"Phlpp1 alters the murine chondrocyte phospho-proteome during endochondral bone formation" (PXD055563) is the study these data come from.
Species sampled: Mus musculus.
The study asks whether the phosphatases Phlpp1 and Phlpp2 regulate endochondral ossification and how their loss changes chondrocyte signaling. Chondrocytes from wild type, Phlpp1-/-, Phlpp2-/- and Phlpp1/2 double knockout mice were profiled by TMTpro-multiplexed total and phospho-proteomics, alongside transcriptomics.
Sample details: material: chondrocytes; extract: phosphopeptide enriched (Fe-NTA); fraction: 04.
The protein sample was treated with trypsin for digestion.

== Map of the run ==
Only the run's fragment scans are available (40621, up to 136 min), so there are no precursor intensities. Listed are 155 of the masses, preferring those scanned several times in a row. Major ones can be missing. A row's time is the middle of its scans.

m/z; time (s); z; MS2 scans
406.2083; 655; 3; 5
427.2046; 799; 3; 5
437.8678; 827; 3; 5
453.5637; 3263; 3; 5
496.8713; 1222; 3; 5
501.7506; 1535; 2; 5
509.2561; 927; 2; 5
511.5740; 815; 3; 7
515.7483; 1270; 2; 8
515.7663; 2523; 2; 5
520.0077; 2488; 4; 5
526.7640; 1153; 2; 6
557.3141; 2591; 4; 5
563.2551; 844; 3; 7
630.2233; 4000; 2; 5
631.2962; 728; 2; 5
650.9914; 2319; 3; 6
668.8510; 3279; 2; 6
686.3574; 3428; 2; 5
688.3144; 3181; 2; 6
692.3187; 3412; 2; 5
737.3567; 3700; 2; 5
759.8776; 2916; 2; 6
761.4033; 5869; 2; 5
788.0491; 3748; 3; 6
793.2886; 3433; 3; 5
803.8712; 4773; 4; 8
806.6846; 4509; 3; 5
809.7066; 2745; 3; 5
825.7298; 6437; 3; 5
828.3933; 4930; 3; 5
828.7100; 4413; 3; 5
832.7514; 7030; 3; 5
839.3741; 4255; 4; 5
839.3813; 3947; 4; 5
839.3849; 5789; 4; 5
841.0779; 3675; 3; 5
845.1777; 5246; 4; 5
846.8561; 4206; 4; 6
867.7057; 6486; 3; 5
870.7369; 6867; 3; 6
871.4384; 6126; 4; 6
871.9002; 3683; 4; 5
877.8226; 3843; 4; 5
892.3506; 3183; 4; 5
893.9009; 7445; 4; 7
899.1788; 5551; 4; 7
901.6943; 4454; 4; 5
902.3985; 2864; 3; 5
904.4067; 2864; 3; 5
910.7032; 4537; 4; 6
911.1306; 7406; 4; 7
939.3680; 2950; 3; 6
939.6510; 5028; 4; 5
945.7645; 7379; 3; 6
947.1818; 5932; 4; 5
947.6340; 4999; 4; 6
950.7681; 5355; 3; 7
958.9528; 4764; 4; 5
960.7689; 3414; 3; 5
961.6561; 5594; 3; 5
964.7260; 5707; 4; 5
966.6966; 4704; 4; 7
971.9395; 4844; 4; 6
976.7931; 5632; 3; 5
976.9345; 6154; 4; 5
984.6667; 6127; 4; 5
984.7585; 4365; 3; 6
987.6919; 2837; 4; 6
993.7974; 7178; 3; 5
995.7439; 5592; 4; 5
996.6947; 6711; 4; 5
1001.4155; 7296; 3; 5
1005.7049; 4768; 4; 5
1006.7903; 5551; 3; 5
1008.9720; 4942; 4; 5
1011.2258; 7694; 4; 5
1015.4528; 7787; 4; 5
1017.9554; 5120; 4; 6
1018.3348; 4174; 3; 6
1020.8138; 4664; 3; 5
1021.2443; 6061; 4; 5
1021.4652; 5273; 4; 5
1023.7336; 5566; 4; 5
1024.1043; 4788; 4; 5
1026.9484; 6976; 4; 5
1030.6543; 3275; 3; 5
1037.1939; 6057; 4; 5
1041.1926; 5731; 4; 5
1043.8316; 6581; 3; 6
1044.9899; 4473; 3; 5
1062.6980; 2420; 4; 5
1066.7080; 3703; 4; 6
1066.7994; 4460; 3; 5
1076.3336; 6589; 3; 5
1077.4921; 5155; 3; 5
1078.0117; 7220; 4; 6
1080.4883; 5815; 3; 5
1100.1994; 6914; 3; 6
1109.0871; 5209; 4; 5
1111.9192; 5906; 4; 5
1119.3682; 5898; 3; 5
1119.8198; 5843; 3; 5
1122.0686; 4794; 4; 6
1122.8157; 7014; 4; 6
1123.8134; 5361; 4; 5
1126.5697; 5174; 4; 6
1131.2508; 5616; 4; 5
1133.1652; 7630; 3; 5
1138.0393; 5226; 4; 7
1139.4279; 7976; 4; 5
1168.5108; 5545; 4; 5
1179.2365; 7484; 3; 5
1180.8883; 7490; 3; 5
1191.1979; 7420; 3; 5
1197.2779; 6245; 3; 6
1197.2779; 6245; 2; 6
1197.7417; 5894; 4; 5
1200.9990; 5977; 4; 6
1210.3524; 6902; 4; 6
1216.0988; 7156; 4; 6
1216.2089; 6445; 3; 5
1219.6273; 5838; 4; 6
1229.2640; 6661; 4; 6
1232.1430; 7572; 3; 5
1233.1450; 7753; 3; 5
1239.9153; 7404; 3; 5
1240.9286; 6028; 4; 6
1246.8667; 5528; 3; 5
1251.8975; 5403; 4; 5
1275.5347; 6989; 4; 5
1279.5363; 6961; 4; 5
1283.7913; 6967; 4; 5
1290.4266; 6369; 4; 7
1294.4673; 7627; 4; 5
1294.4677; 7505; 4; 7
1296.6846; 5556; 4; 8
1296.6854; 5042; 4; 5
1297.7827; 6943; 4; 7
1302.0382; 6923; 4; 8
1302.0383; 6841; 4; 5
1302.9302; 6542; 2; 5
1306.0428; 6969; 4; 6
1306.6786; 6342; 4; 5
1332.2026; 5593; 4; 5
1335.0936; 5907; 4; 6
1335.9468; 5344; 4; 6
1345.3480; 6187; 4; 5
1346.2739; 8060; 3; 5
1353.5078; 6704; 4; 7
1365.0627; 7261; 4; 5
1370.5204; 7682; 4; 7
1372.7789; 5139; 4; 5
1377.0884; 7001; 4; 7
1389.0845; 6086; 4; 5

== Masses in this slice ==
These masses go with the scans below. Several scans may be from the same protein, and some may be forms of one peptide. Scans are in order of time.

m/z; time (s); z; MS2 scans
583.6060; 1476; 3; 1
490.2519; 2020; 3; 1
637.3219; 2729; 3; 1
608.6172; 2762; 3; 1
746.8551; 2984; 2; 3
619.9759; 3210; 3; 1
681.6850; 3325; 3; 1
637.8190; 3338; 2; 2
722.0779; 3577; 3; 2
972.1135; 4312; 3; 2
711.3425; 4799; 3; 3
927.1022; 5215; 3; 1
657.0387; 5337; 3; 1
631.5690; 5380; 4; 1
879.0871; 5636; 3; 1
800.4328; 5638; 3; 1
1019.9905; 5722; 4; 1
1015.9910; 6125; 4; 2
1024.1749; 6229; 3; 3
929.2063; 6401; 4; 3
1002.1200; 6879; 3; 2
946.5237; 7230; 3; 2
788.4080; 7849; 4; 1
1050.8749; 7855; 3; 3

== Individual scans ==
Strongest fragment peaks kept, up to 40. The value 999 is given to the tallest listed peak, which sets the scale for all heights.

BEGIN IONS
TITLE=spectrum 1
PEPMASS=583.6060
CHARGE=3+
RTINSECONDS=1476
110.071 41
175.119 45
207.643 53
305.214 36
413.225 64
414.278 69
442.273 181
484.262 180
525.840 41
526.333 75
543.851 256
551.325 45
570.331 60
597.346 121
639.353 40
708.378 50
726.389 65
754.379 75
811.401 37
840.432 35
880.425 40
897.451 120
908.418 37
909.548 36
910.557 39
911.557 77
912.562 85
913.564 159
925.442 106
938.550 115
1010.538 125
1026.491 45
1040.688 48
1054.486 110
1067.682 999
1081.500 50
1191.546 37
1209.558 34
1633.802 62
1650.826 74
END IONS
Call: (+304.21)-HQS(+79.97)DGNEIAHTR 99%
Annotated peaks: 442.27 -> b1, 484.26 -> y4, 597.35 -> y5, 897.45 -> y8, 1054.49 -> b7-H3PO4, 925.44 -> b6-H3PO4, 754.38 -> b4-H3PO4, 414.28 -> a1, 726.39 -> y6, 413.23 -> y3, 570.33 -> b2, 1081.50 -> y10-H3PO4, 708.38 -> y6-H2O, 175.12 -> y1, 110.07 -> immonium H, 880.43 -> y8-NH3, 639.35 -> b3-H3PO4, 811.40 -> b5-H3PO4, 305.21 -> whole tag, 840.43 -> y7, 1209.56 -> y11-H3PO4

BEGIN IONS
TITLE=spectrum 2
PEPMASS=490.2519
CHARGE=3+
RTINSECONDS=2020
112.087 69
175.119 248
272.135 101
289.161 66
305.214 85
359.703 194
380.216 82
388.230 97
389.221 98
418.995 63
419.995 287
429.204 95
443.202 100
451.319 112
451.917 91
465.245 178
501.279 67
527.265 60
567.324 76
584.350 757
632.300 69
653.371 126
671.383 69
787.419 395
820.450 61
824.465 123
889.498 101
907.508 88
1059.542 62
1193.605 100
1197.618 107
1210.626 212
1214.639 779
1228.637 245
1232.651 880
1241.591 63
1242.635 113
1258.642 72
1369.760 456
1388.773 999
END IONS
Call: (+304.21)-C(+57.02)PRS(+79.97)PVVNR 99%
Annotated peaks: 584.35 -> y5, 787.42 -> b4-H3PO4, 175.12 -> y1, 359.70 -> b3(2+), 465.25 -> b1, 653.37 -> y6-H3PO4, 272.14 -> y2-NH3, 443.20 -> b4(2+), 388.23 -> y3, 305.21 -> whole tag, 567.32 -> y5-NH3, 112.09 -> immonium R-NH3, 289.16 -> y2

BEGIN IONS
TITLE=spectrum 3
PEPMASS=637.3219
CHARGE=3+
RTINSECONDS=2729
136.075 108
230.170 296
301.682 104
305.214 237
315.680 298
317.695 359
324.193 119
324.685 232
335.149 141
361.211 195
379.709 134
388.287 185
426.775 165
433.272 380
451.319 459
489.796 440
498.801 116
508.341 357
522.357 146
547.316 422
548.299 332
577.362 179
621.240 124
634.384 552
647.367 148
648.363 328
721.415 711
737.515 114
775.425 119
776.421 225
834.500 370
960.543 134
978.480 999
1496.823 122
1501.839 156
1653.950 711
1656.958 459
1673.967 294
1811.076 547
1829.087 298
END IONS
Call: (+304.21)-QNTQSDISGS(+79.97)GK(+304.21) 99%
Annotated peaks: 978.48 -> b6, 721.42 -> y5-H3PO4, 634.38 -> y4-H3PO4, 451.32 -> y1, 547.32 -> b2, 433.27 -> b1, 834.50 -> y6-H3PO4, 317.70 -> y4-H3PO4(2+), 508.34 -> y2, 648.36 -> b3, 305.21 -> whole tag, 776.42 -> b4, 361.21 -> y5-H3PO4(2+), 577.36 -> y3-H3PO4

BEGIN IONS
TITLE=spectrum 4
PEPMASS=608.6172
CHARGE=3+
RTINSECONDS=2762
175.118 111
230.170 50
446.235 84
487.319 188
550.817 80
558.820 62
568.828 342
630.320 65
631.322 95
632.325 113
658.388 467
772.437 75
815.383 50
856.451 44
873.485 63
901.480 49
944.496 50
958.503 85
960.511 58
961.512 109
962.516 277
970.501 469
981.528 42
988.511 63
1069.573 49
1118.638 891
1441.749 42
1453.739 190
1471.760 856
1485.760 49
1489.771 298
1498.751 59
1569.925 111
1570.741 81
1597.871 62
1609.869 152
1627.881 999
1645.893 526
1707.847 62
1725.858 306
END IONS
Call: (+304.21)-QGS(+79.97)GRES(+79.97)PSLVSR 90%
Annotated peaks: 658.39 -> y6, 175.12 -> y1, 772.44 -> b5-H3PO4, 1069.57 -> y10-H3PO4, 901.48 -> b6-H3PO4, 856.45 -> y8-H3PO4

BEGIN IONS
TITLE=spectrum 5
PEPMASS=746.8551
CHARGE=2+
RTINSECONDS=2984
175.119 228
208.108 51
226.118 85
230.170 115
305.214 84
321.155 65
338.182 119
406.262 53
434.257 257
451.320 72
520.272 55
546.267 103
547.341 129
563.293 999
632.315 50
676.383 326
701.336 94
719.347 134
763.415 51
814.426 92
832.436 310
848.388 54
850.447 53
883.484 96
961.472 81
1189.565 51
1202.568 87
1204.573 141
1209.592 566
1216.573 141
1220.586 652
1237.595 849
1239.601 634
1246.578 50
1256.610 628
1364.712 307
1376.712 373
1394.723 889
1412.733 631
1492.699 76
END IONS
Call: (+304.21)-EIESS(+79.97)PQYR 99%
Annotated peaks: 563.29 -> y4, 676.38 -> b3, 832.44 -> b5-H3PO4, 434.26 -> b1, 175.12 -> y1, 719.35 -> y6-H3PO4, 547.34 -> b2, 338.18 -> y2, 546.27 -> y4-NH3, 305.21 -> whole tag, 961.47 -> y8-H3PO4, 1492.70 -> parent, 321.16 -> y2-NH3, 848.39 -> y7-H3PO4, 406.26 -> a1, 763.42 -> b4, 632.32 -> y5-H3PO4

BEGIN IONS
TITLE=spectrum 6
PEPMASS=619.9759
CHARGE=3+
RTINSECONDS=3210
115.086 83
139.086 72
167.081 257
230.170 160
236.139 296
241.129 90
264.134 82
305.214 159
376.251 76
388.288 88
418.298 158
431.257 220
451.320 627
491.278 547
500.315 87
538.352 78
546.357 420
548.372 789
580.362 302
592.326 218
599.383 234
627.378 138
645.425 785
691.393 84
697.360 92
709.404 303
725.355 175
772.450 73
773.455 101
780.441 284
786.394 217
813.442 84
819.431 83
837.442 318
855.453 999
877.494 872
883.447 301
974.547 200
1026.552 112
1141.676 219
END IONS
Call: (+304.21)-ADEPS(+79.97)PPAEEK(+304.21) 99%
Annotated peaks: 877.49 -> y5, 451.32 -> y1, 491.28 -> b2, 709.40 -> y3, 580.36 -> y2, 883.45 -> b6-H3PO4, 780.44 -> y4, 592.33 -> a3, 786.39 -> b5-H3PO4, 974.55 -> y6, 305.21 -> whole tag, 691.39 -> y3-H2O, 376.25 -> b1

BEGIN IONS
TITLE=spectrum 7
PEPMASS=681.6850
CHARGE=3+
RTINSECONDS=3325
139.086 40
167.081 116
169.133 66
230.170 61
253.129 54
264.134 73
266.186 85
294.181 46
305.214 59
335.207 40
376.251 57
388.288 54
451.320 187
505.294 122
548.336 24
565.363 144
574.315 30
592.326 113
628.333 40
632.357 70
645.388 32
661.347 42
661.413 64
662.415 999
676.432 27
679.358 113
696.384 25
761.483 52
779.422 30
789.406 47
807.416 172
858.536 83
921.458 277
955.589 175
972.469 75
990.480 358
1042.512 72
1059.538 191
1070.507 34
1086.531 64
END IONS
Call: (+304.21)-AESSQNS(+79.97)PPVPNK(+304.21) 99%
Annotated peaks: 662.42 -> y3, 990.48 -> b7-H3PO4, 921.46 -> b6, 451.32 -> y1, 955.59 -> y6, 807.42 -> b5, 565.36 -> y2, 505.29 -> b2, 679.36 -> b4, 592.33 -> b3, 858.54 -> y5, 305.21 -> whole tag, 376.25 -> b1, 761.48 -> y4, 789.41 -> b5-H2O, 294.18 -> int PPV, 661.35 -> b4-H2O, 645.39 -> y3-NH3, 779.42 -> a5, 574.32 -> b3-H2O, 548.34 -> y2-NH3

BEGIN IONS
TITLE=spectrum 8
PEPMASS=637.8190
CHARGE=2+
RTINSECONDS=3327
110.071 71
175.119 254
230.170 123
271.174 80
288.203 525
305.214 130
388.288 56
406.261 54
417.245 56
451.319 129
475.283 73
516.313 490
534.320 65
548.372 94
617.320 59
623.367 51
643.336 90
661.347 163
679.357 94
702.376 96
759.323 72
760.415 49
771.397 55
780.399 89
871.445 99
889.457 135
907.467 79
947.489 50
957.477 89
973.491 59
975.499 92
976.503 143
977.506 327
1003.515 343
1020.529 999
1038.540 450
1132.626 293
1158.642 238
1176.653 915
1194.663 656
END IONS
Call: (+304.21)-TS(+79.97)ADVEIR 99%
Annotated peaks: 288.20 -> y2, 516.31 -> y4, 175.12 -> y1, 661.35 -> b4-H3PO4, 889.46 -> b6-H3PO4, 305.21 -> whole tag, 702.38 -> y6, 271.17 -> y2-NH3, 475.28 -> b2-H3PO4, 759.32 -> b4, 417.25 -> y3, 771.40 -> y7-H3PO4, 406.26 -> b1, 760.42 -> b5-H3PO4

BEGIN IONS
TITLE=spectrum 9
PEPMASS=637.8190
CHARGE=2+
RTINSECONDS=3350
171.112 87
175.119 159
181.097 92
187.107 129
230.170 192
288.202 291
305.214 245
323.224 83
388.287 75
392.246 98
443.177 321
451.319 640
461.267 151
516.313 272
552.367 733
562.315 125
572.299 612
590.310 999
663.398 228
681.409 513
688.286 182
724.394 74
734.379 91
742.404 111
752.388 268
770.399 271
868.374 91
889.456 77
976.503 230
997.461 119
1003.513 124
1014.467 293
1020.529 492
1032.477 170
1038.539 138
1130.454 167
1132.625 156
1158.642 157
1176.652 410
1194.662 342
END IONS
The same precursor as scan 8 and at about the same time. A modification may sit on another residue here, which would move the fragments between the two sites. The peaks in common include scan 8's y1, y2 and y4.
Call: (+304.21)-T(+79.97)SADVEIR 50%; else (+304.21)-TS(+79.97)ADVEIR 35%
The site of the modification is ambiguous.
Annotated peaks, assuming the first: 288.20 -> y2, 516.31 -> y4, 305.21 -> whole tag, 175.12 -> y1, 889.46 -> b6-H3PO4

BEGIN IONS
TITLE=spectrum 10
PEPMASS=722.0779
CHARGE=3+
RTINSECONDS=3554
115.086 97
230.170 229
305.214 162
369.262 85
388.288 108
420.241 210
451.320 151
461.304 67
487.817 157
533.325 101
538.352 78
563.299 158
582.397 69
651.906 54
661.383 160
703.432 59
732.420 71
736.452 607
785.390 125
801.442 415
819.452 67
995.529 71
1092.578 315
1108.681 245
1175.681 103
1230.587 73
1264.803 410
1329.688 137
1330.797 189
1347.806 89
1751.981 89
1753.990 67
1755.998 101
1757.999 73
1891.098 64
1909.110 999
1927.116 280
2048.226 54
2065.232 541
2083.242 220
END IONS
Call: (+304.21)-DLQAS(+79.97)PK(+304.21)PTSK(+304.21) 99%
Annotated peaks: 736.45 -> y4, 801.44 -> b5-H3PO4, 420.24 -> b1, 1330.80 -> b7-H3PO4, 305.21 -> whole tag, 661.38 -> b3, 451.32 -> y1, 533.33 -> b2, 538.35 -> y2, 732.42 -> b4, 703.43 -> y8-H3PO4(2+)

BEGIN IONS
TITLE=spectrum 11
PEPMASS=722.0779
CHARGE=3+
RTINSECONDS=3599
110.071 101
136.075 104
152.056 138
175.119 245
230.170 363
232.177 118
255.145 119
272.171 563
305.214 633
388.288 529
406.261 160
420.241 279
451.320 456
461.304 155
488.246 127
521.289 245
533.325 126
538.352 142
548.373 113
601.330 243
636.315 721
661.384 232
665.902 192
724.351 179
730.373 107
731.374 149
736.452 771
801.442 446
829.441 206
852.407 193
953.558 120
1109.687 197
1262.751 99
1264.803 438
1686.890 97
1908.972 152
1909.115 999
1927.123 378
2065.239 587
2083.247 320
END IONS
Same precursor as scan 10. The peaks in common include scan 10's b1, b2, b3, y1, y2 and y4.
Call: (+304.21)-DLQAS(+79.97)PK(+304.21)PTSK(+304.21) 99%
Annotated peaks: 736.45 -> y4, 305.21 -> whole tag, 451.32 -> y1, 801.44 -> b5-H3PO4, 420.24 -> b1, 661.38 -> b3, 665.90 -> b7-H3PO4(2+), 538.35 -> y2, 533.33 -> b2

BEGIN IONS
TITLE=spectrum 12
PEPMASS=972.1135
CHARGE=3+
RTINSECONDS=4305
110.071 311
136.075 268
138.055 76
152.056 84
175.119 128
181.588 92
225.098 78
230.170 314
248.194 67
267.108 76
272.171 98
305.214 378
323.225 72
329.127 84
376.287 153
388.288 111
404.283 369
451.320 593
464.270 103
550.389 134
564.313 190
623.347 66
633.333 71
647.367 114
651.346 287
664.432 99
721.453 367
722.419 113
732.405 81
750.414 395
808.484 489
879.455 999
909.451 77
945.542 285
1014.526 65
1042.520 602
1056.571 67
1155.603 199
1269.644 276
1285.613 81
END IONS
Call: (+304.21)-VC(+57.02)SVEYINC(+57.02)S(+79.97)EDEHSGNVK(+304.21) 99%
Annotated peaks: 879.46 -> b5, 1042.52 -> b6, 451.32 -> y1, 808.48 -> y5, 750.41 -> b4, 305.21 -> whole tag, 404.28 -> b1, 721.45 -> y4, 110.07 -> immonium H, 651.35 -> b3, 945.54 -> y6, 1269.64 -> b8, 136.08 -> immonium Y, 1155.60 -> b7, 564.31 -> b2, 376.29 -> a1, 550.39 -> y2, 722.42 -> a4, 464.27 -> y6-H2O(2+), 664.43 -> y3, 732.41 -> b4-H2O, 225.10 -> int HS, 267.11 -> int EH, 633.33 -> b3-H2O, 1056.57 -> y7-H2O, 623.35 -> a3, 1014.53 -> a6

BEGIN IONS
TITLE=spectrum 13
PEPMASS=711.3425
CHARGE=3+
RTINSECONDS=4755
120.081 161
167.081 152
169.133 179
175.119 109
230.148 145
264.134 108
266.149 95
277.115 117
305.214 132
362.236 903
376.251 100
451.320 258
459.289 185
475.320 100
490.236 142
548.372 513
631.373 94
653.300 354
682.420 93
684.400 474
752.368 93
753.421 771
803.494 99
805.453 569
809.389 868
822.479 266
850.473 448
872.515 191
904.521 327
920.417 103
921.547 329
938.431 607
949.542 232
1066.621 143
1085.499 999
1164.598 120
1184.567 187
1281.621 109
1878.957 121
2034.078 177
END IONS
Call: (+304.21)-GPPQS(+79.97)PVFEGVYNNSR 99%
Annotated peaks: 1085.50 -> y9, 362.24 -> b1, 809.39 -> y7, 753.42 -> b5-H3PO4, 938.43 -> y8, 684.40 -> b4, 850.47 -> b6-H3PO4, 653.30 -> y5, 949.54 -> b7-H3PO4, 1184.57 -> y10, 459.29 -> b2, 120.08 -> immonium F, 490.24 -> y4, 305.21 -> whole tag, 1281.62 -> y11, 175.12 -> y1, 920.42 -> y8-H2O, 752.37 -> y6

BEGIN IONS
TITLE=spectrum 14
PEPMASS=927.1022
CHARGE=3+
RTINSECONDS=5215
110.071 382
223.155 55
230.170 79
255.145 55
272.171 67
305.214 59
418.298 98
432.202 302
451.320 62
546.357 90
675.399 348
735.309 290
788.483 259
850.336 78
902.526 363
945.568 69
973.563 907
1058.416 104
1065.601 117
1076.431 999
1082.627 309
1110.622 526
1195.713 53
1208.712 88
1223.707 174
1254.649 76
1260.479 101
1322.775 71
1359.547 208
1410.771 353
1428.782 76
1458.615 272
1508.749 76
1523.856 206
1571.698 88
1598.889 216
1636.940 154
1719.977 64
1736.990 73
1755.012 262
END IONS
Call: (+304.21)-LQELNAHIVVS(+79.97)DPEDSTDC(+57.02)PR 99%
Annotated peaks: 1076.43 -> y9, 973.56 -> b6, 1110.62 -> b7, 110.07 -> immonium H, 902.53 -> b5, 675.40 -> b3, 1082.63 -> a7, 432.20 -> y3, 735.31 -> y6, 1458.62 -> y13-H3PO4, 788.48 -> b4, 1359.55 -> y12-H3PO4, 1223.71 -> b8, 1058.42 -> y9-H2O, 1260.48 -> y11-H3PO4, 418.30 -> b1, 546.36 -> b2, 1571.70 -> y14-H3PO4, 850.34 -> y7, 1322.78 -> b9, 945.57 -> a6, 272.17 -> y2, 305.21 -> whole tag, 255.15 -> y2-NH3, 1195.71 -> a8

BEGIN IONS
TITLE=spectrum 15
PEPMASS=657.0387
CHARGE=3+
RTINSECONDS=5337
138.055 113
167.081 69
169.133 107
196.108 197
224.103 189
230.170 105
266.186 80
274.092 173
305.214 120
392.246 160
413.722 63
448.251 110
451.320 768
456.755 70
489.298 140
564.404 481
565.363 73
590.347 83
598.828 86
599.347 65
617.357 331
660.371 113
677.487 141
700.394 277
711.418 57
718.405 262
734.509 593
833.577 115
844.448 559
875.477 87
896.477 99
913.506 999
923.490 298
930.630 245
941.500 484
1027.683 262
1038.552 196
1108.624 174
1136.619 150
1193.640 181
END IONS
Call: (+304.21)-PSQTGS(+79.97)PPVGLIK(+304.21) 98%
Annotated peaks: 451.32 -> y1, 734.51 -> y4, 844.45 -> b6-H3PO4, 941.50 -> b7-H3PO4, 564.40 -> y2, 617.36 -> b3, 700.39 -> b4-H2O, 718.41 -> b4, 1027.68 -> y7, 930.63 -> y6, 1038.55 -> b8-H3PO4, 677.49 -> y3, 489.30 -> b2, 305.21 -> whole tag, 833.58 -> y5, 599.35 -> b3-H2O

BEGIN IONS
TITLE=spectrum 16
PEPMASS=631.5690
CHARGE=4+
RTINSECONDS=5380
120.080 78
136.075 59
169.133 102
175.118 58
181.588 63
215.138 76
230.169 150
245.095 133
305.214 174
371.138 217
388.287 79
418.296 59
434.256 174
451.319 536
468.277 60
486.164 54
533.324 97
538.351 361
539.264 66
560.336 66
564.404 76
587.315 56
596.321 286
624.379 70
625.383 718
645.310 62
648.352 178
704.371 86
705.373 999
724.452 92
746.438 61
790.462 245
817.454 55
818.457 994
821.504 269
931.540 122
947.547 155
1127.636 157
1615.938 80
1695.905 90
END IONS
Call: (+304.21)-EVDGLLTSDPM(+15.99)GS(+79.97)PVSSK(+304.21) 99%
Annotated peaks: 705.37 -> b4, 818.46 -> b5, 625.38 -> y3, 451.32 -> y1, 538.35 -> y2, 596.32 -> y9-H3PO4(2+), 821.50 -> y5, 790.46 -> a5, 648.35 -> b3, 305.21 -> whole tag, 434.26 -> b1, 947.55 -> y7-H3PO4, 245.10 -> int PM(+15.99), 931.54 -> b6, 533.32 -> b2, 724.45 -> y4, 215.14 -> int LT, 645.31 -> y9(2+)

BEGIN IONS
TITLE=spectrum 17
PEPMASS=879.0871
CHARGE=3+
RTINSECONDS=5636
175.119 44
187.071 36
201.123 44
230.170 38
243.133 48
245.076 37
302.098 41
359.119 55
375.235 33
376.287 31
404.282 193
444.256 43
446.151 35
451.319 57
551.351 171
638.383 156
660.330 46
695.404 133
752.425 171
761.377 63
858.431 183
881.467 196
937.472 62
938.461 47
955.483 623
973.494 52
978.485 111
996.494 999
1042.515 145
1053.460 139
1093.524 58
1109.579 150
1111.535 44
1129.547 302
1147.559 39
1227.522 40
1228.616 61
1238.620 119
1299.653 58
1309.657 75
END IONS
Call: (+304.21)-VFSGGEDLEAVSSPPTSES(+79.97)LSR 85%; else (+304.21)-VFSGGEDLEAVSSPPTSESLS(+79.97)R 5%; else (+304.21)-VFSGGEDLEAVSSPPTS(+79.97)ESLSR 5%
The site of the modification is ambiguous.
Annotated peaks, assuming the first: 996.49 -> b7, 955.48 -> y9-H3PO4, 1129.55 -> y11-H3PO4, 881.47 -> b6, 404.28 -> b1, 858.43 -> y8-H3PO4, 551.35 -> b2, 752.43 -> b5, 638.38 -> b3, 1109.58 -> b8, 1042.52 -> y10-H3PO4, 1053.46 -> y9, 695.40 -> b4, 1238.62 -> b9, 978.49 -> b7-H2O, 1309.66 -> b10, 761.38 -> y7-H3PO4, 1228.62 -> y12-H3PO4, 1299.65 -> y13-H3PO4, 359.12 -> int GGED, 243.13 -> int LE, 660.33 -> y6-H3PO4, 175.12 -> y1, 201.12 -> int LS, 444.26 -> y4-H3PO4, 302.10 -> int GED, 1227.52 -> y11, 245.08 -> int ED, 187.07 -> int GE, 375.24 -> y3, 376.29 -> a1

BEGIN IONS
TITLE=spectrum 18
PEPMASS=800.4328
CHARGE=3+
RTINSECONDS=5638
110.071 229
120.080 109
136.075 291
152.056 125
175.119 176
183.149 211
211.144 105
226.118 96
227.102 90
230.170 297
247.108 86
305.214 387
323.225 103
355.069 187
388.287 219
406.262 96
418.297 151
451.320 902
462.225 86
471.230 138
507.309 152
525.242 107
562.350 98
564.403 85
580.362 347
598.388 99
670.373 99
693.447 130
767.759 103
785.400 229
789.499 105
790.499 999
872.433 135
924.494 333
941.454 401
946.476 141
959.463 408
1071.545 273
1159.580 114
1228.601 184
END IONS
Call: (+304.21)-TTYDSSLSSYTVPLEK(+304.21) 99%
Annotated peaks: 790.50 -> y4, 451.32 -> y1, 959.46 -> b6, 941.45 -> b6-H2O, 305.21 -> whole tag, 580.36 -> y2, 136.08 -> immonium Y, 785.40 -> b4, 183.15 -> int PL-CO, 1228.60 -> b9-H2O, 507.31 -> b2, 872.43 -> b5, 693.45 -> y3, 1159.58 -> b8, 211.14 -> int PL, 670.37 -> b3, 562.35 -> y2-H2O, 406.26 -> b1

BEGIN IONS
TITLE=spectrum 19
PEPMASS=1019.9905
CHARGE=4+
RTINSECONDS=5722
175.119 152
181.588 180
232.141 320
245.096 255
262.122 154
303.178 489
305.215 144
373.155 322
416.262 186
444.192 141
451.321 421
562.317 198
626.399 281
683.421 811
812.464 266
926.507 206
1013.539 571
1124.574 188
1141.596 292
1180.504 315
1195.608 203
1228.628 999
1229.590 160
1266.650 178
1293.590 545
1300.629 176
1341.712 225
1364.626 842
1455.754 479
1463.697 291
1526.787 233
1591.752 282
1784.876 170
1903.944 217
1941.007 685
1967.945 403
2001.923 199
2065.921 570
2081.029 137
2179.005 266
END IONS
Call: (+304.21)-RS(+79.97)M(+15.99)EEFLAVQGSSQDLPM(+15.99)QANLSQSNEGPLLAGR 99%
Annotated peaks: 1228.63 -> y12, 1364.63 -> b8, 683.42 -> y7, 1013.54 -> y10, 2065.92 -> b15, 1293.59 -> b7, 303.18 -> y3, 1455.75 -> y14, 1967.95 -> b15-H3PO4, 373.16 -> int PM(+15.99)Q, 232.14 -> y2, 1180.50 -> b6, 1141.60 -> y11, 1463.70 -> b9, 1591.75 -> b10, 626.40 -> y6, 812.46 -> y8, 2179.01 -> b16, 245.10 -> int PM(+15.99), 1526.79 -> y15, 1341.71 -> y13, 926.51 -> y9, 1195.61 -> b7-H3PO4, 2001.92 -> b15-CH4SO, 1124.57 -> y11-NH3, 416.26 -> y4, 1266.65 -> b8-H3PO4, 1300.63 -> b8-CH4SO, 1784.88 -> y17-NH3, 1229.59 -> b7-CH4SO, 175.12 -> y1, 305.22 -> whole tag, 444.19 -> int PM(+15.99)QA, 2081.03 -> b16-H3PO4

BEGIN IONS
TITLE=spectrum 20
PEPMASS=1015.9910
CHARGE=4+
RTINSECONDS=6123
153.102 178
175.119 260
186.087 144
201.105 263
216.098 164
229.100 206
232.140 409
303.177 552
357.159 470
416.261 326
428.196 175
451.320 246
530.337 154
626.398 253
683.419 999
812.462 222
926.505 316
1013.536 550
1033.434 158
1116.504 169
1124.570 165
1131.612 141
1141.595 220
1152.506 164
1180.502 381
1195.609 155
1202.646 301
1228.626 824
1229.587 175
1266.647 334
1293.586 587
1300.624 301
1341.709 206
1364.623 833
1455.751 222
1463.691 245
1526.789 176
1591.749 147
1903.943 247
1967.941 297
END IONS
Relative to scan 19, the neutral mass is about 16.00 Da lighter. Recurring here: that scan's y8, y9, y10, y11, y12, y13, y14 and y15.
Call: (+304.21)-RS(+79.97)M(+15.99)EEFLAVQGSSQDLPMQANLSQSNEGPLLAGR 99%
Annotated peaks: 683.42 -> y7, 1364.62 -> b8, 1228.63 -> y12, 1293.59 -> b7, 303.18 -> y3, 1013.54 -> y10, 357.16 -> int PMQ, 232.14 -> y2, 1180.50 -> b6, 1266.65 -> b8-H3PO4, 416.26 -> y4, 926.51 -> y9, 1300.62 -> b8-CH4SO, 1967.94 -> b15-H3PO4, 201.11 -> int PM-CO, 175.12 -> y1, 626.40 -> y6, 1463.69 -> b9, 812.46 -> y8, 1455.75 -> y14, 1141.60 -> y11, 229.10 -> int PM, 1341.71 -> y13, 1526.79 -> y15, 428.20 -> int PMQA, 1229.59 -> b7-CH4SO, 1116.50 -> b6-CH4SO, 1124.57 -> y11-NH3, 1152.51 -> a6, 216.10 -> int SQ, 1033.43 -> b5, 1195.61 -> b7-H3PO4, 530.34 -> b2-H3PO4, 1591.75 -> b10, 186.09 -> int QG

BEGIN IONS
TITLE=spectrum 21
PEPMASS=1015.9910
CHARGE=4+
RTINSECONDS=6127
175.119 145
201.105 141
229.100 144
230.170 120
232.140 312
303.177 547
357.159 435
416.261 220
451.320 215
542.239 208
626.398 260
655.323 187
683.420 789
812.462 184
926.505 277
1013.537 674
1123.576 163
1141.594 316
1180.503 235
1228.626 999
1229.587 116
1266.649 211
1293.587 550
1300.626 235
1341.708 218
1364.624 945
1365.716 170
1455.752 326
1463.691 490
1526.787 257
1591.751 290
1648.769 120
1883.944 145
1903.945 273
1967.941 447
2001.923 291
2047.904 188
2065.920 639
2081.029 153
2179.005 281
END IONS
Same precursor as scan 20 and at about the same time. Recurring here: scan 20's y8, y9, y10, y11, y12, y13, y14 and y15.
Call: (+304.21)-RS(+79.97)M(+15.99)EEFLAVQGSSQDLPMQANLSQSNEGPLLAGR 99%
Annotated peaks: 1228.63 -> y12, 1364.62 -> b8, 683.42 -> y7, 1013.54 -> y10, 2065.92 -> b15, 1293.59 -> b7, 303.18 -> y3, 1463.69 -> b9, 1967.94 -> b15-H3PO4, 357.16 -> int PMQ, 1455.75 -> y14, 1141.59 -> y11, 232.14 -> y2, 2001.92 -> b15-CH4SO, 1591.75 -> b10, 2179.01 -> b16, 926.51 -> y9, 626.40 -> y6, 1526.79 -> y15, 1300.63 -> b8-CH4SO, 1180.50 -> b6, 416.26 -> y4, 1341.71 -> y13, 1266.65 -> b8-H3PO4, 542.24 -> int PMQAN, 2047.90 -> b15-H2O, 655.32 -> int PMQANL, 812.46 -> y8, 1365.72 -> b9-H3PO4, 1123.58 -> y11-H2O, 2081.03 -> b16-H3PO4, 175.12 -> y1, 229.10 -> int PM, 201.11 -> int PM-CO, 1648.77 -> b11, 1229.59 -> b7-CH4SO

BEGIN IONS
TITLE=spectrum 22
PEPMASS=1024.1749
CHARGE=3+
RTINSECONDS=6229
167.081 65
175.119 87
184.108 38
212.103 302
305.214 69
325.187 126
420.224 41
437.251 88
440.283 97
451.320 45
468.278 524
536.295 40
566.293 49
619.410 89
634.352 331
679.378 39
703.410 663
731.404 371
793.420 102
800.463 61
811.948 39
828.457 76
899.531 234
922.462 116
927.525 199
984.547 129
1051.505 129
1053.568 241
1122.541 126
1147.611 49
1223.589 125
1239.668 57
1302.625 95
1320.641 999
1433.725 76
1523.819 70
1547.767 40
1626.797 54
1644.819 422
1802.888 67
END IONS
Call: (+304.21)-YPS(+79.97)PPVGSVSAPNLPTAEENLEYVR 99%
Annotated peaks: 1320.64 -> y11, 468.28 -> b1, 1644.82 -> y14, 731.40 -> b4-H3PO4, 634.35 -> b3-H3PO4, 212.10 -> int PN, 927.53 -> b6-H3PO4, 984.55 -> b7-H3PO4, 1051.51 -> y8, 325.19 -> int PNL, 1122.54 -> y9, 1223.59 -> y10, 922.46 -> y7, 793.42 -> y6, 440.28 -> a1, 1302.63 -> y11-H2O, 437.25 -> y3, 175.12 -> y1, 828.46 -> b5-H3PO4, 1433.73 -> y12, 305.21 -> whole tag, 1802.89 -> y16, 1626.80 -> y14-H2O, 566.29 -> y4, 420.22 -> y3-NH3, 1547.77 -> y13, 679.38 -> y5, 184.11 -> int PN-CO

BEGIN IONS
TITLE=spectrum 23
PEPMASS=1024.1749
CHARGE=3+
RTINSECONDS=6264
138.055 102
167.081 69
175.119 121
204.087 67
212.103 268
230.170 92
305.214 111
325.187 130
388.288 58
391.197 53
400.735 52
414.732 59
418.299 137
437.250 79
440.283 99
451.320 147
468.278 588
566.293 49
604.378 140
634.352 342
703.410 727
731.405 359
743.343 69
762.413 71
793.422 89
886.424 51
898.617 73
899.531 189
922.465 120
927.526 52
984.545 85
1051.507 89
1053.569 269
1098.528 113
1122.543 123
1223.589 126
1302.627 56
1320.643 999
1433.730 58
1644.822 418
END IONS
The same precursor as scan 22. Recurring here: that scan's y6, y7, y8, y9, y10, y11, y12 and y14.
Call: (+304.21)-YPS(+79.97)PPVGSVSAPNLPTAEENLEYVR 99%
Annotated peaks: 1320.64 -> y11, 468.28 -> b1, 1644.82 -> y14, 731.41 -> b4-H3PO4, 634.35 -> b3-H3PO4, 212.10 -> int PN, 325.19 -> int PNL, 1223.59 -> y10, 1122.54 -> y9, 175.12 -> y1, 922.47 -> y7, 305.21 -> whole tag, 440.28 -> a1, 1051.51 -> y8, 793.42 -> y6, 984.55 -> b7-H3PO4, 437.25 -> y3, 1433.73 -> y12, 1302.63 -> y11-H2O, 927.53 -> b6-H3PO4, 566.29 -> y4

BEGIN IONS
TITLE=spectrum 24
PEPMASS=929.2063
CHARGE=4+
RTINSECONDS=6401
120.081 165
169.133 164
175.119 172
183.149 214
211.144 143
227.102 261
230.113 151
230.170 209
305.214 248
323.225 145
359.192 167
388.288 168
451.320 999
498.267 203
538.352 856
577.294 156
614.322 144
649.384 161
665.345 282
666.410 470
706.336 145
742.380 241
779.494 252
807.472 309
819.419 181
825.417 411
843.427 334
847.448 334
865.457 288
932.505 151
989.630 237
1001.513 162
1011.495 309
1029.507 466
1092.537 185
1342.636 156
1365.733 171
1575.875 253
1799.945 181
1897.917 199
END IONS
Call: (+304.21)-ASSDLSIASSEEDK(+304.21)LS(+79.97)QNAC(+57.02)ILESVSER 30%; else (+304.21)-ASSDLSIAS(+79.97)SEEDK(+304.21)LSQNAC(+57.02)ILESVSER 30%; else (+304.21)-ASSDLSIASS(+79.97)EEDK(+304.21)LSQNAC(+57.02)ILESVSER 25%
The site of the modification is ambiguous.
Annotated peaks, assuming the first: 847.45 -> b6-H2O, 865.46 -> b6, 665.35 -> b4, 305.21 -> whole tag, 1092.54 -> y9, 819.42 -> y7, 175.12 -> y1, 577.29 -> y5, 932.51 -> y8, 706.34 -> y6

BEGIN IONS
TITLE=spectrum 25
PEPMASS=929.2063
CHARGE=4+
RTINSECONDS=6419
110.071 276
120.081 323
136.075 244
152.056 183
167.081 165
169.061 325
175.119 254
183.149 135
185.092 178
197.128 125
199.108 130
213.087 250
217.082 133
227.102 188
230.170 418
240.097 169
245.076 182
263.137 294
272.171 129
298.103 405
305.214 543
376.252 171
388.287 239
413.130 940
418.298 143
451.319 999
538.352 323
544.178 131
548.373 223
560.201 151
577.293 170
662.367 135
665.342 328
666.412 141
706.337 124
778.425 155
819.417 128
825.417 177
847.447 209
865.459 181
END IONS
Call: (+304.21)-ASSDLSIASSEEDK(+304.21)LS(+79.97)QNAC(+57.02)ILESVSER 30%; else (+304.21)-ASSDLSIAS(+79.97)SEEDK(+304.21)LSQNAC(+57.02)ILESVSER 30%; else (+304.21)-ASSDLSIASS(+79.97)EEDK(+304.21)LSQNAC(+57.02)ILESVSER 25%
The site of the modification is ambiguous.
Annotated peaks, assuming the first: 305.21 -> whole tag, 665.34 -> b4, 175.12 -> y1, 847.45 -> b6-H2O, 865.46 -> b6, 376.25 -> b1, 577.29 -> y5, 778.43 -> b5, 819.42 -> y7, 706.34 -> y6

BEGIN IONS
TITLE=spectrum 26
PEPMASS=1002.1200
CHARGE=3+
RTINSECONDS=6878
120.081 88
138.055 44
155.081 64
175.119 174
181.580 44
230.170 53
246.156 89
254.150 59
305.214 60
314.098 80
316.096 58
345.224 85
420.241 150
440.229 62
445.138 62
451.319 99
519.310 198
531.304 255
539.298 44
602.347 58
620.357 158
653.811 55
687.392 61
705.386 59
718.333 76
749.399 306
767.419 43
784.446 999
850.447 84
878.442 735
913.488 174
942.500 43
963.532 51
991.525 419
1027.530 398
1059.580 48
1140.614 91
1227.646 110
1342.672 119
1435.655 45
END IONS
Call: (+304.21)-DVTEELMS(+79.97)DEEDSLNEPGVWVAR 99%
Annotated peaks: 784.45 -> y7, 878.44 -> b5, 991.53 -> b6, 1027.53 -> y9, 749.40 -> b4, 531.30 -> y4, 519.31 -> b2, 175.12 -> y1, 913.49 -> y8, 620.36 -> b3, 420.24 -> b1, 1342.67 -> y12, 1227.65 -> y11, 1140.61 -> y10, 246.16 -> y2, 345.22 -> y3, 850.45 -> a5, 155.08 -> int PG, 440.23 -> int PGVW, 687.39 -> y6, 305.21 -> whole tag, 254.15 -> int PGV, 602.35 -> b3-H2O, 963.53 -> a6, 1435.66 -> b10-H3PO4, 539.30 -> int PGVWV, 767.42 -> y7-NH3

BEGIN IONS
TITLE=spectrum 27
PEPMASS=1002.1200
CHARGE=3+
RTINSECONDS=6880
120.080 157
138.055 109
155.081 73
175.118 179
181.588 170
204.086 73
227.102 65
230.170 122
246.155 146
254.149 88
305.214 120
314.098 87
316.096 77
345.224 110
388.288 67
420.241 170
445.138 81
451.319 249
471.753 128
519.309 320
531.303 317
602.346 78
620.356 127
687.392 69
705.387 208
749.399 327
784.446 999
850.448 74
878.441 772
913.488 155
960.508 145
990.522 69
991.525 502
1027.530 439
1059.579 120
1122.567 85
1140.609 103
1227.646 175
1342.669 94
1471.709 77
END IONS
Same precursor as scan 26 and at about the same time. Recurring here: that scan's y4, y6, y7, y8, y9, y10, y11 and y12.
Call: (+304.21)-DVTEELMS(+79.97)DEEDSLNEPGVWVAR 99%
Annotated peaks: 784.45 -> y7, 878.44 -> b5, 991.53 -> b6, 1027.53 -> y9, 749.40 -> b4, 519.31 -> b2, 531.30 -> y4, 175.12 -> y1, 1227.65 -> y11, 420.24 -> b1, 913.49 -> y8, 246.16 -> y2, 620.36 -> b3, 305.21 -> whole tag, 345.22 -> y3, 1140.61 -> y10, 1342.67 -> y12, 254.15 -> int PGV, 1122.57 -> b7, 602.35 -> b3-H2O, 1471.71 -> y13, 850.45 -> a5, 155.08 -> int PG, 687.39 -> y6, 227.10 -> int EP

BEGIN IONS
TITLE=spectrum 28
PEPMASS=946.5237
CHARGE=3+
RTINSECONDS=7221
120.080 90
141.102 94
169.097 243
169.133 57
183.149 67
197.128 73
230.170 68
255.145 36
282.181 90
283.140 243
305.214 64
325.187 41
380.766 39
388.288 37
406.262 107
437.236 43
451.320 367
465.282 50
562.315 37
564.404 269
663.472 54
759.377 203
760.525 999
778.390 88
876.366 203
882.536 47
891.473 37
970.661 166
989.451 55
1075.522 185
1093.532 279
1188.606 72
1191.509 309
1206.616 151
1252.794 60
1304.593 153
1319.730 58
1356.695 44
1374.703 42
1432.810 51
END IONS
Call: (+304.21)-TSS(+79.97)TDLSDIPALPANPIPVIK(+304.21) 45%; else (+304.21)-TS(+79.97)STDLSDIPALPANPIPVIK(+304.21) 35%; else (+304.21)-TSST(+79.97)DLSDIPALPANPIPVIK(+304.21) 15%
The site of the modification is ambiguous.
Annotated peaks, assuming the first: 760.53 -> y4, 451.32 -> y1, 1191.51 -> b8, 1093.53 -> b8-H3PO4, 564.40 -> y2, 169.10 -> int PA, 283.14 -> int PAN, 876.37 -> b5, 970.66 -> y6, 1304.59 -> b9, 1206.62 -> b9-H3PO4, 406.26 -> b1, 141.10 -> int PA-CO, 282.18 -> int IPA, 778.39 -> b5-H3PO4, 197.13 -> int PV, 305.21 -> whole tag, 1252.79 -> y9, 169.13 -> int PV-CO, 989.45 -> b6, 663.47 -> y3, 1374.70 -> b11-H3PO4, 325.19 -> int NPI, 380.77 -> y4(2+), 562.32 -> b3-H3PO4, 891.47 -> b6-H3PO4

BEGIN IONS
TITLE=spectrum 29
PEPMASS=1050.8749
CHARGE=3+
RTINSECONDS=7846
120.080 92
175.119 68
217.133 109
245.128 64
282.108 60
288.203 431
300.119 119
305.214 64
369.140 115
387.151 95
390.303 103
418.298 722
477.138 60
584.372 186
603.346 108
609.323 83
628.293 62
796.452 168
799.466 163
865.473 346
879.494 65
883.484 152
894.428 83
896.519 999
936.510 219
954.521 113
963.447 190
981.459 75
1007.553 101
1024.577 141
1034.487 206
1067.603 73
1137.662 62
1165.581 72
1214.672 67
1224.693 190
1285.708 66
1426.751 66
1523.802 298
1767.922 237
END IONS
Call: (+304.21)-LPS(+79.97)PDSALFAPFPSDSIQPPVLSDLR 99%
Annotated peaks: 896.52 -> y8, 418.30 -> b1, 288.20 -> y2, 1523.80 -> y14, 1767.92 -> y16, 1034.49 -> b7-H2O, 1224.69 -> y11, 963.45 -> b6-H2O, 584.37 -> b3-H3PO4, 796.45 -> b5-H3PO4, 799.47 -> y7, 883.48 -> b6-H3PO4, 1024.58 -> y9, 300.12 -> int PDS, 954.52 -> b7-H3PO4, 217.13 -> int PF-CO, 603.35 -> y5, 390.30 -> a1, 1007.55 -> y9-NH3, 387.15 -> int PSDS, 120.08 -> immonium F, 609.32 -> int PPVLSD, 894.43 -> b5, 981.46 -> b6, 1067.60 -> b8-H3PO4, 1165.58 -> b8, 175.12 -> y1, 1214.67 -> b9-H3PO4, 1426.75 -> y13, 1285.71 -> b10-H3PO4, 879.49 -> y8-NH3, 245.13 -> int PF, 305.21 -> whole tag, 1137.66 -> y10, 628.29 -> int PSDSIQ, 477.14 -> int PS(+79.97)PD, 282.11 -> int PDS-H2O

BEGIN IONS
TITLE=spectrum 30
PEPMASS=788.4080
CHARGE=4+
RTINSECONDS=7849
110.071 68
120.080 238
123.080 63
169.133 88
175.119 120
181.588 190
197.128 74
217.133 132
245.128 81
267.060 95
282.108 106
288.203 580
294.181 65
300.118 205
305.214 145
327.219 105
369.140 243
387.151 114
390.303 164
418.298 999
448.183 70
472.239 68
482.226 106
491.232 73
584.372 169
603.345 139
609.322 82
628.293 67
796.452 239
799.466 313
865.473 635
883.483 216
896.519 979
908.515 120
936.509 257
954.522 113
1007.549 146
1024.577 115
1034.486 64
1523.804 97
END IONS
The same neutral mass as scan 29, in a different charge state and at about the same time. Shared peaks include scan 29's b1, y1, y2, y5, y7, y8, y9 and y14.
Call: (+304.21)-LPS(+79.97)PDSALFAPFPSDSIQPPVLSDLR 90%
Annotated peaks: 418.30 -> b1, 896.52 -> y8, 288.20 -> y2, 799.47 -> y7, 796.45 -> b5-H3PO4, 120.08 -> immonium F, 883.48 -> b6-H3PO4, 300.12 -> int PDS, 584.37 -> b3-H3PO4, 390.30 -> a1, 1007.55 -> y9-NH3, 305.21 -> whole tag, 603.35 -> y5, 217.13 -> int PF-CO, 175.12 -> y1, 1024.58 -> y9, 387.15 -> int PSDS, 954.52 -> b7-H3PO4, 282.11 -> int PDS-H2O, 1523.80 -> y14, 169.13 -> int PV-CO, 609.32 -> int PPVLSD, 245.13 -> int PF, 197.13 -> int PV, 628.29 -> int PSDSIQ, 294.18 -> int PPV, 1034.49 -> b7-H2O

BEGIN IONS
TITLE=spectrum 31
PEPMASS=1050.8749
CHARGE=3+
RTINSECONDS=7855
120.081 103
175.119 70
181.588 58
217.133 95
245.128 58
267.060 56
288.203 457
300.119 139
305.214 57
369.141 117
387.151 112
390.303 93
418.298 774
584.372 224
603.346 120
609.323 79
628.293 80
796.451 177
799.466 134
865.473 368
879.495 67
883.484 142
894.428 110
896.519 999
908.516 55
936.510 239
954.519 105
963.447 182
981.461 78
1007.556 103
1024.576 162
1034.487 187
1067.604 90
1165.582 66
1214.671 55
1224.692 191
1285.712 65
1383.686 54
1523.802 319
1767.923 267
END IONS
The same precursor as scan 29 and at about the same time. The peaks in common include that scan's y2, y5, y7, y8, y9, y11, y14 and y16.
Call: (+304.21)-LPS(+79.97)PDSALFAPFPSDSIQPPVLSDLR 99%
Annotated peaks: 896.52 -> y8, 418.30 -> b1, 288.20 -> y2, 1523.80 -> y14, 1767.92 -> y16, 584.37 -> b3-H3PO4, 1224.69 -> y11, 1034.49 -> b7-H2O, 963.45 -> b6-H2O, 796.45 -> b5-H3PO4, 1024.58 -> y9, 883.48 -> b6-H3PO4, 300.12 -> int PDS, 799.47 -> y7, 603.35 -> y5, 387.15 -> int PSDS, 894.43 -> b5, 954.52 -> b7-H3PO4, 1007.56 -> y9-NH3, 120.08 -> immonium F, 217.13 -> int PF-CO, 390.30 -> a1, 1067.60 -> b8-H3PO4, 628.29 -> int PSDSIQ, 609.32 -> int PPVLSD, 981.46 -> b6, 175.12 -> y1, 879.50 -> y8-NH3, 1165.58 -> b8, 1285.71 -> b10-H3PO4, 245.13 -> int PF, 305.21 -> whole tag, 1214.67 -> b9-H3PO4, 1383.69 -> b10

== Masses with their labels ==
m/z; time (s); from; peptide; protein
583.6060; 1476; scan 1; (+304.21)-HQS(+79.97)DGNEIAHTR; Sipa1l1
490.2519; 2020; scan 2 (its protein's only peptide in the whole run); (+304.21)-C(+57.02)PRS(+79.97)PVVNR; IntS13 (rests on one peptide)
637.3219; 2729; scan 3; (+304.21)-QNTQSDISGS(+79.97)GK(+304.21); Sipa1l1
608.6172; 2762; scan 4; (+304.21)-QGS(+79.97)GRES(+79.97)PSLVSR; Atxn2l
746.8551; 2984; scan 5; (+304.21)-EIESS(+79.97)PQYR; Atxn2l
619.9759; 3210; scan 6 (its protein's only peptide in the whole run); (+304.21)-ADEPS(+79.97)PPAEEK(+304.21); Gtf3c4 (rests on one peptide)
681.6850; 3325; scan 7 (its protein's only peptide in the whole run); (+304.21)-AESSQNS(+79.97)PPVPNK(+304.21); E2f8 (rests on one peptide)
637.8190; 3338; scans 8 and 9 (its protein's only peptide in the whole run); (+304.21)-TS(+79.97)ADVEIR; Srcap (rests on one peptide)
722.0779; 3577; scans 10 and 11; (+304.21)-DLQAS(+79.97)PK(+304.21)PTSK(+304.21); Sipa1l1
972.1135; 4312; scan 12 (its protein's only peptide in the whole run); (+304.21)-VC(+57.02)SVEYINC(+57.02)S(+79.97)EDEHSGNVK(+304.21); Aggf1 (rests on one peptide)
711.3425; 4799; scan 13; (+304.21)-GPPQS(+79.97)PVFEGVYNNSR; Atxn2l
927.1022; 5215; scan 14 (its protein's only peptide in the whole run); (+304.21)-LQELNAHIVVS(+79.97)DPEDSTDC(+57.02)PR; Pkn2 (rests on one peptide)
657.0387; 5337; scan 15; (+304.21)-PSQTGS(+79.97)PPVGLIK(+304.21); Atxn2l
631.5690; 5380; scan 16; (+304.21)-EVDGLLTSDPM(+15.99)GS(+79.97)PVSSK(+304.21); Atxn2l
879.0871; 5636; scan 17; (+304.21)-VFSGGEDLEAVSSPPTSES(+79.97)LSR (site uncertain); Rps6kc1
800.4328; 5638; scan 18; (+304.21)-TTYDSSLSSYTVPLEK(+304.21); Atxn2l
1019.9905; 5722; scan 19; (+304.21)-RS(+79.97)M(+15.99)EEFLAVQGSSQDLPM(+15.99)QANLSQSNEGPLLAGR; Aak1
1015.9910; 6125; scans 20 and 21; (+304.21)-RS(+79.97)M(+15.99)EEFLAVQGSSQDLPMQANLSQSNEGPLLAGR; Aak1
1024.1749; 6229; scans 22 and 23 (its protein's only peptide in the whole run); (+304.21)-YPS(+79.97)PPVGSVSAPNLPTAEENLEYVR; Crkl (rests on one peptide)
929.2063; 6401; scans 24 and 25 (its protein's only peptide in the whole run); (+304.21)-ASSDLSIASSEEDK(+304.21)LS(+79.97)QNAC(+57.02)ILESVSER (site uncertain); Slk (rests on one peptide)
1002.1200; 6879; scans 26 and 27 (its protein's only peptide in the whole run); (+304.21)-DVTEELMS(+79.97)DEEDSLNEPGVWVAR; Uncharacterized protein C14orf93 homolog (Q8K2W9) (rests on one peptide)
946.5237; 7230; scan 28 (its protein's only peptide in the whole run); (+304.21)-TSS(+79.97)TDLSDIPALPANPIPVIK(+304.21) (site uncertain); Papola (rests on one peptide)
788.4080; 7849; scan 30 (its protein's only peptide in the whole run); (+304.21)-LPS(+79.97)PDSALFAPFPSDSIQPPVLSDLR; Rab11fip1 (rests on one peptide)
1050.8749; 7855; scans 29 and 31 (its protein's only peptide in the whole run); (+304.21)-LPS(+79.97)PDSALFAPFPSDSIQPPVLSDLR; Rab11fip1 (rests on one peptide)

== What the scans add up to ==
- Scans 1, 3, 10 and 11: 3 peptides of Signal-induced proliferation-associated 1-like protein 1 (Sipa1l1, Q8C0T5). These scans cover residues 1188-1199, 1485-1496 and 1503-1513 of its 1782 residues.
- Scans 4, 5, 13, 15, 16 and 18: 6 peptides of Ataxin-2-like protein (Atxn2l, Q7TQH0). These scans cover residues 105-120, 266-281, 300-308, 331-343, 585-602 and 632-644 of its 1049 residues.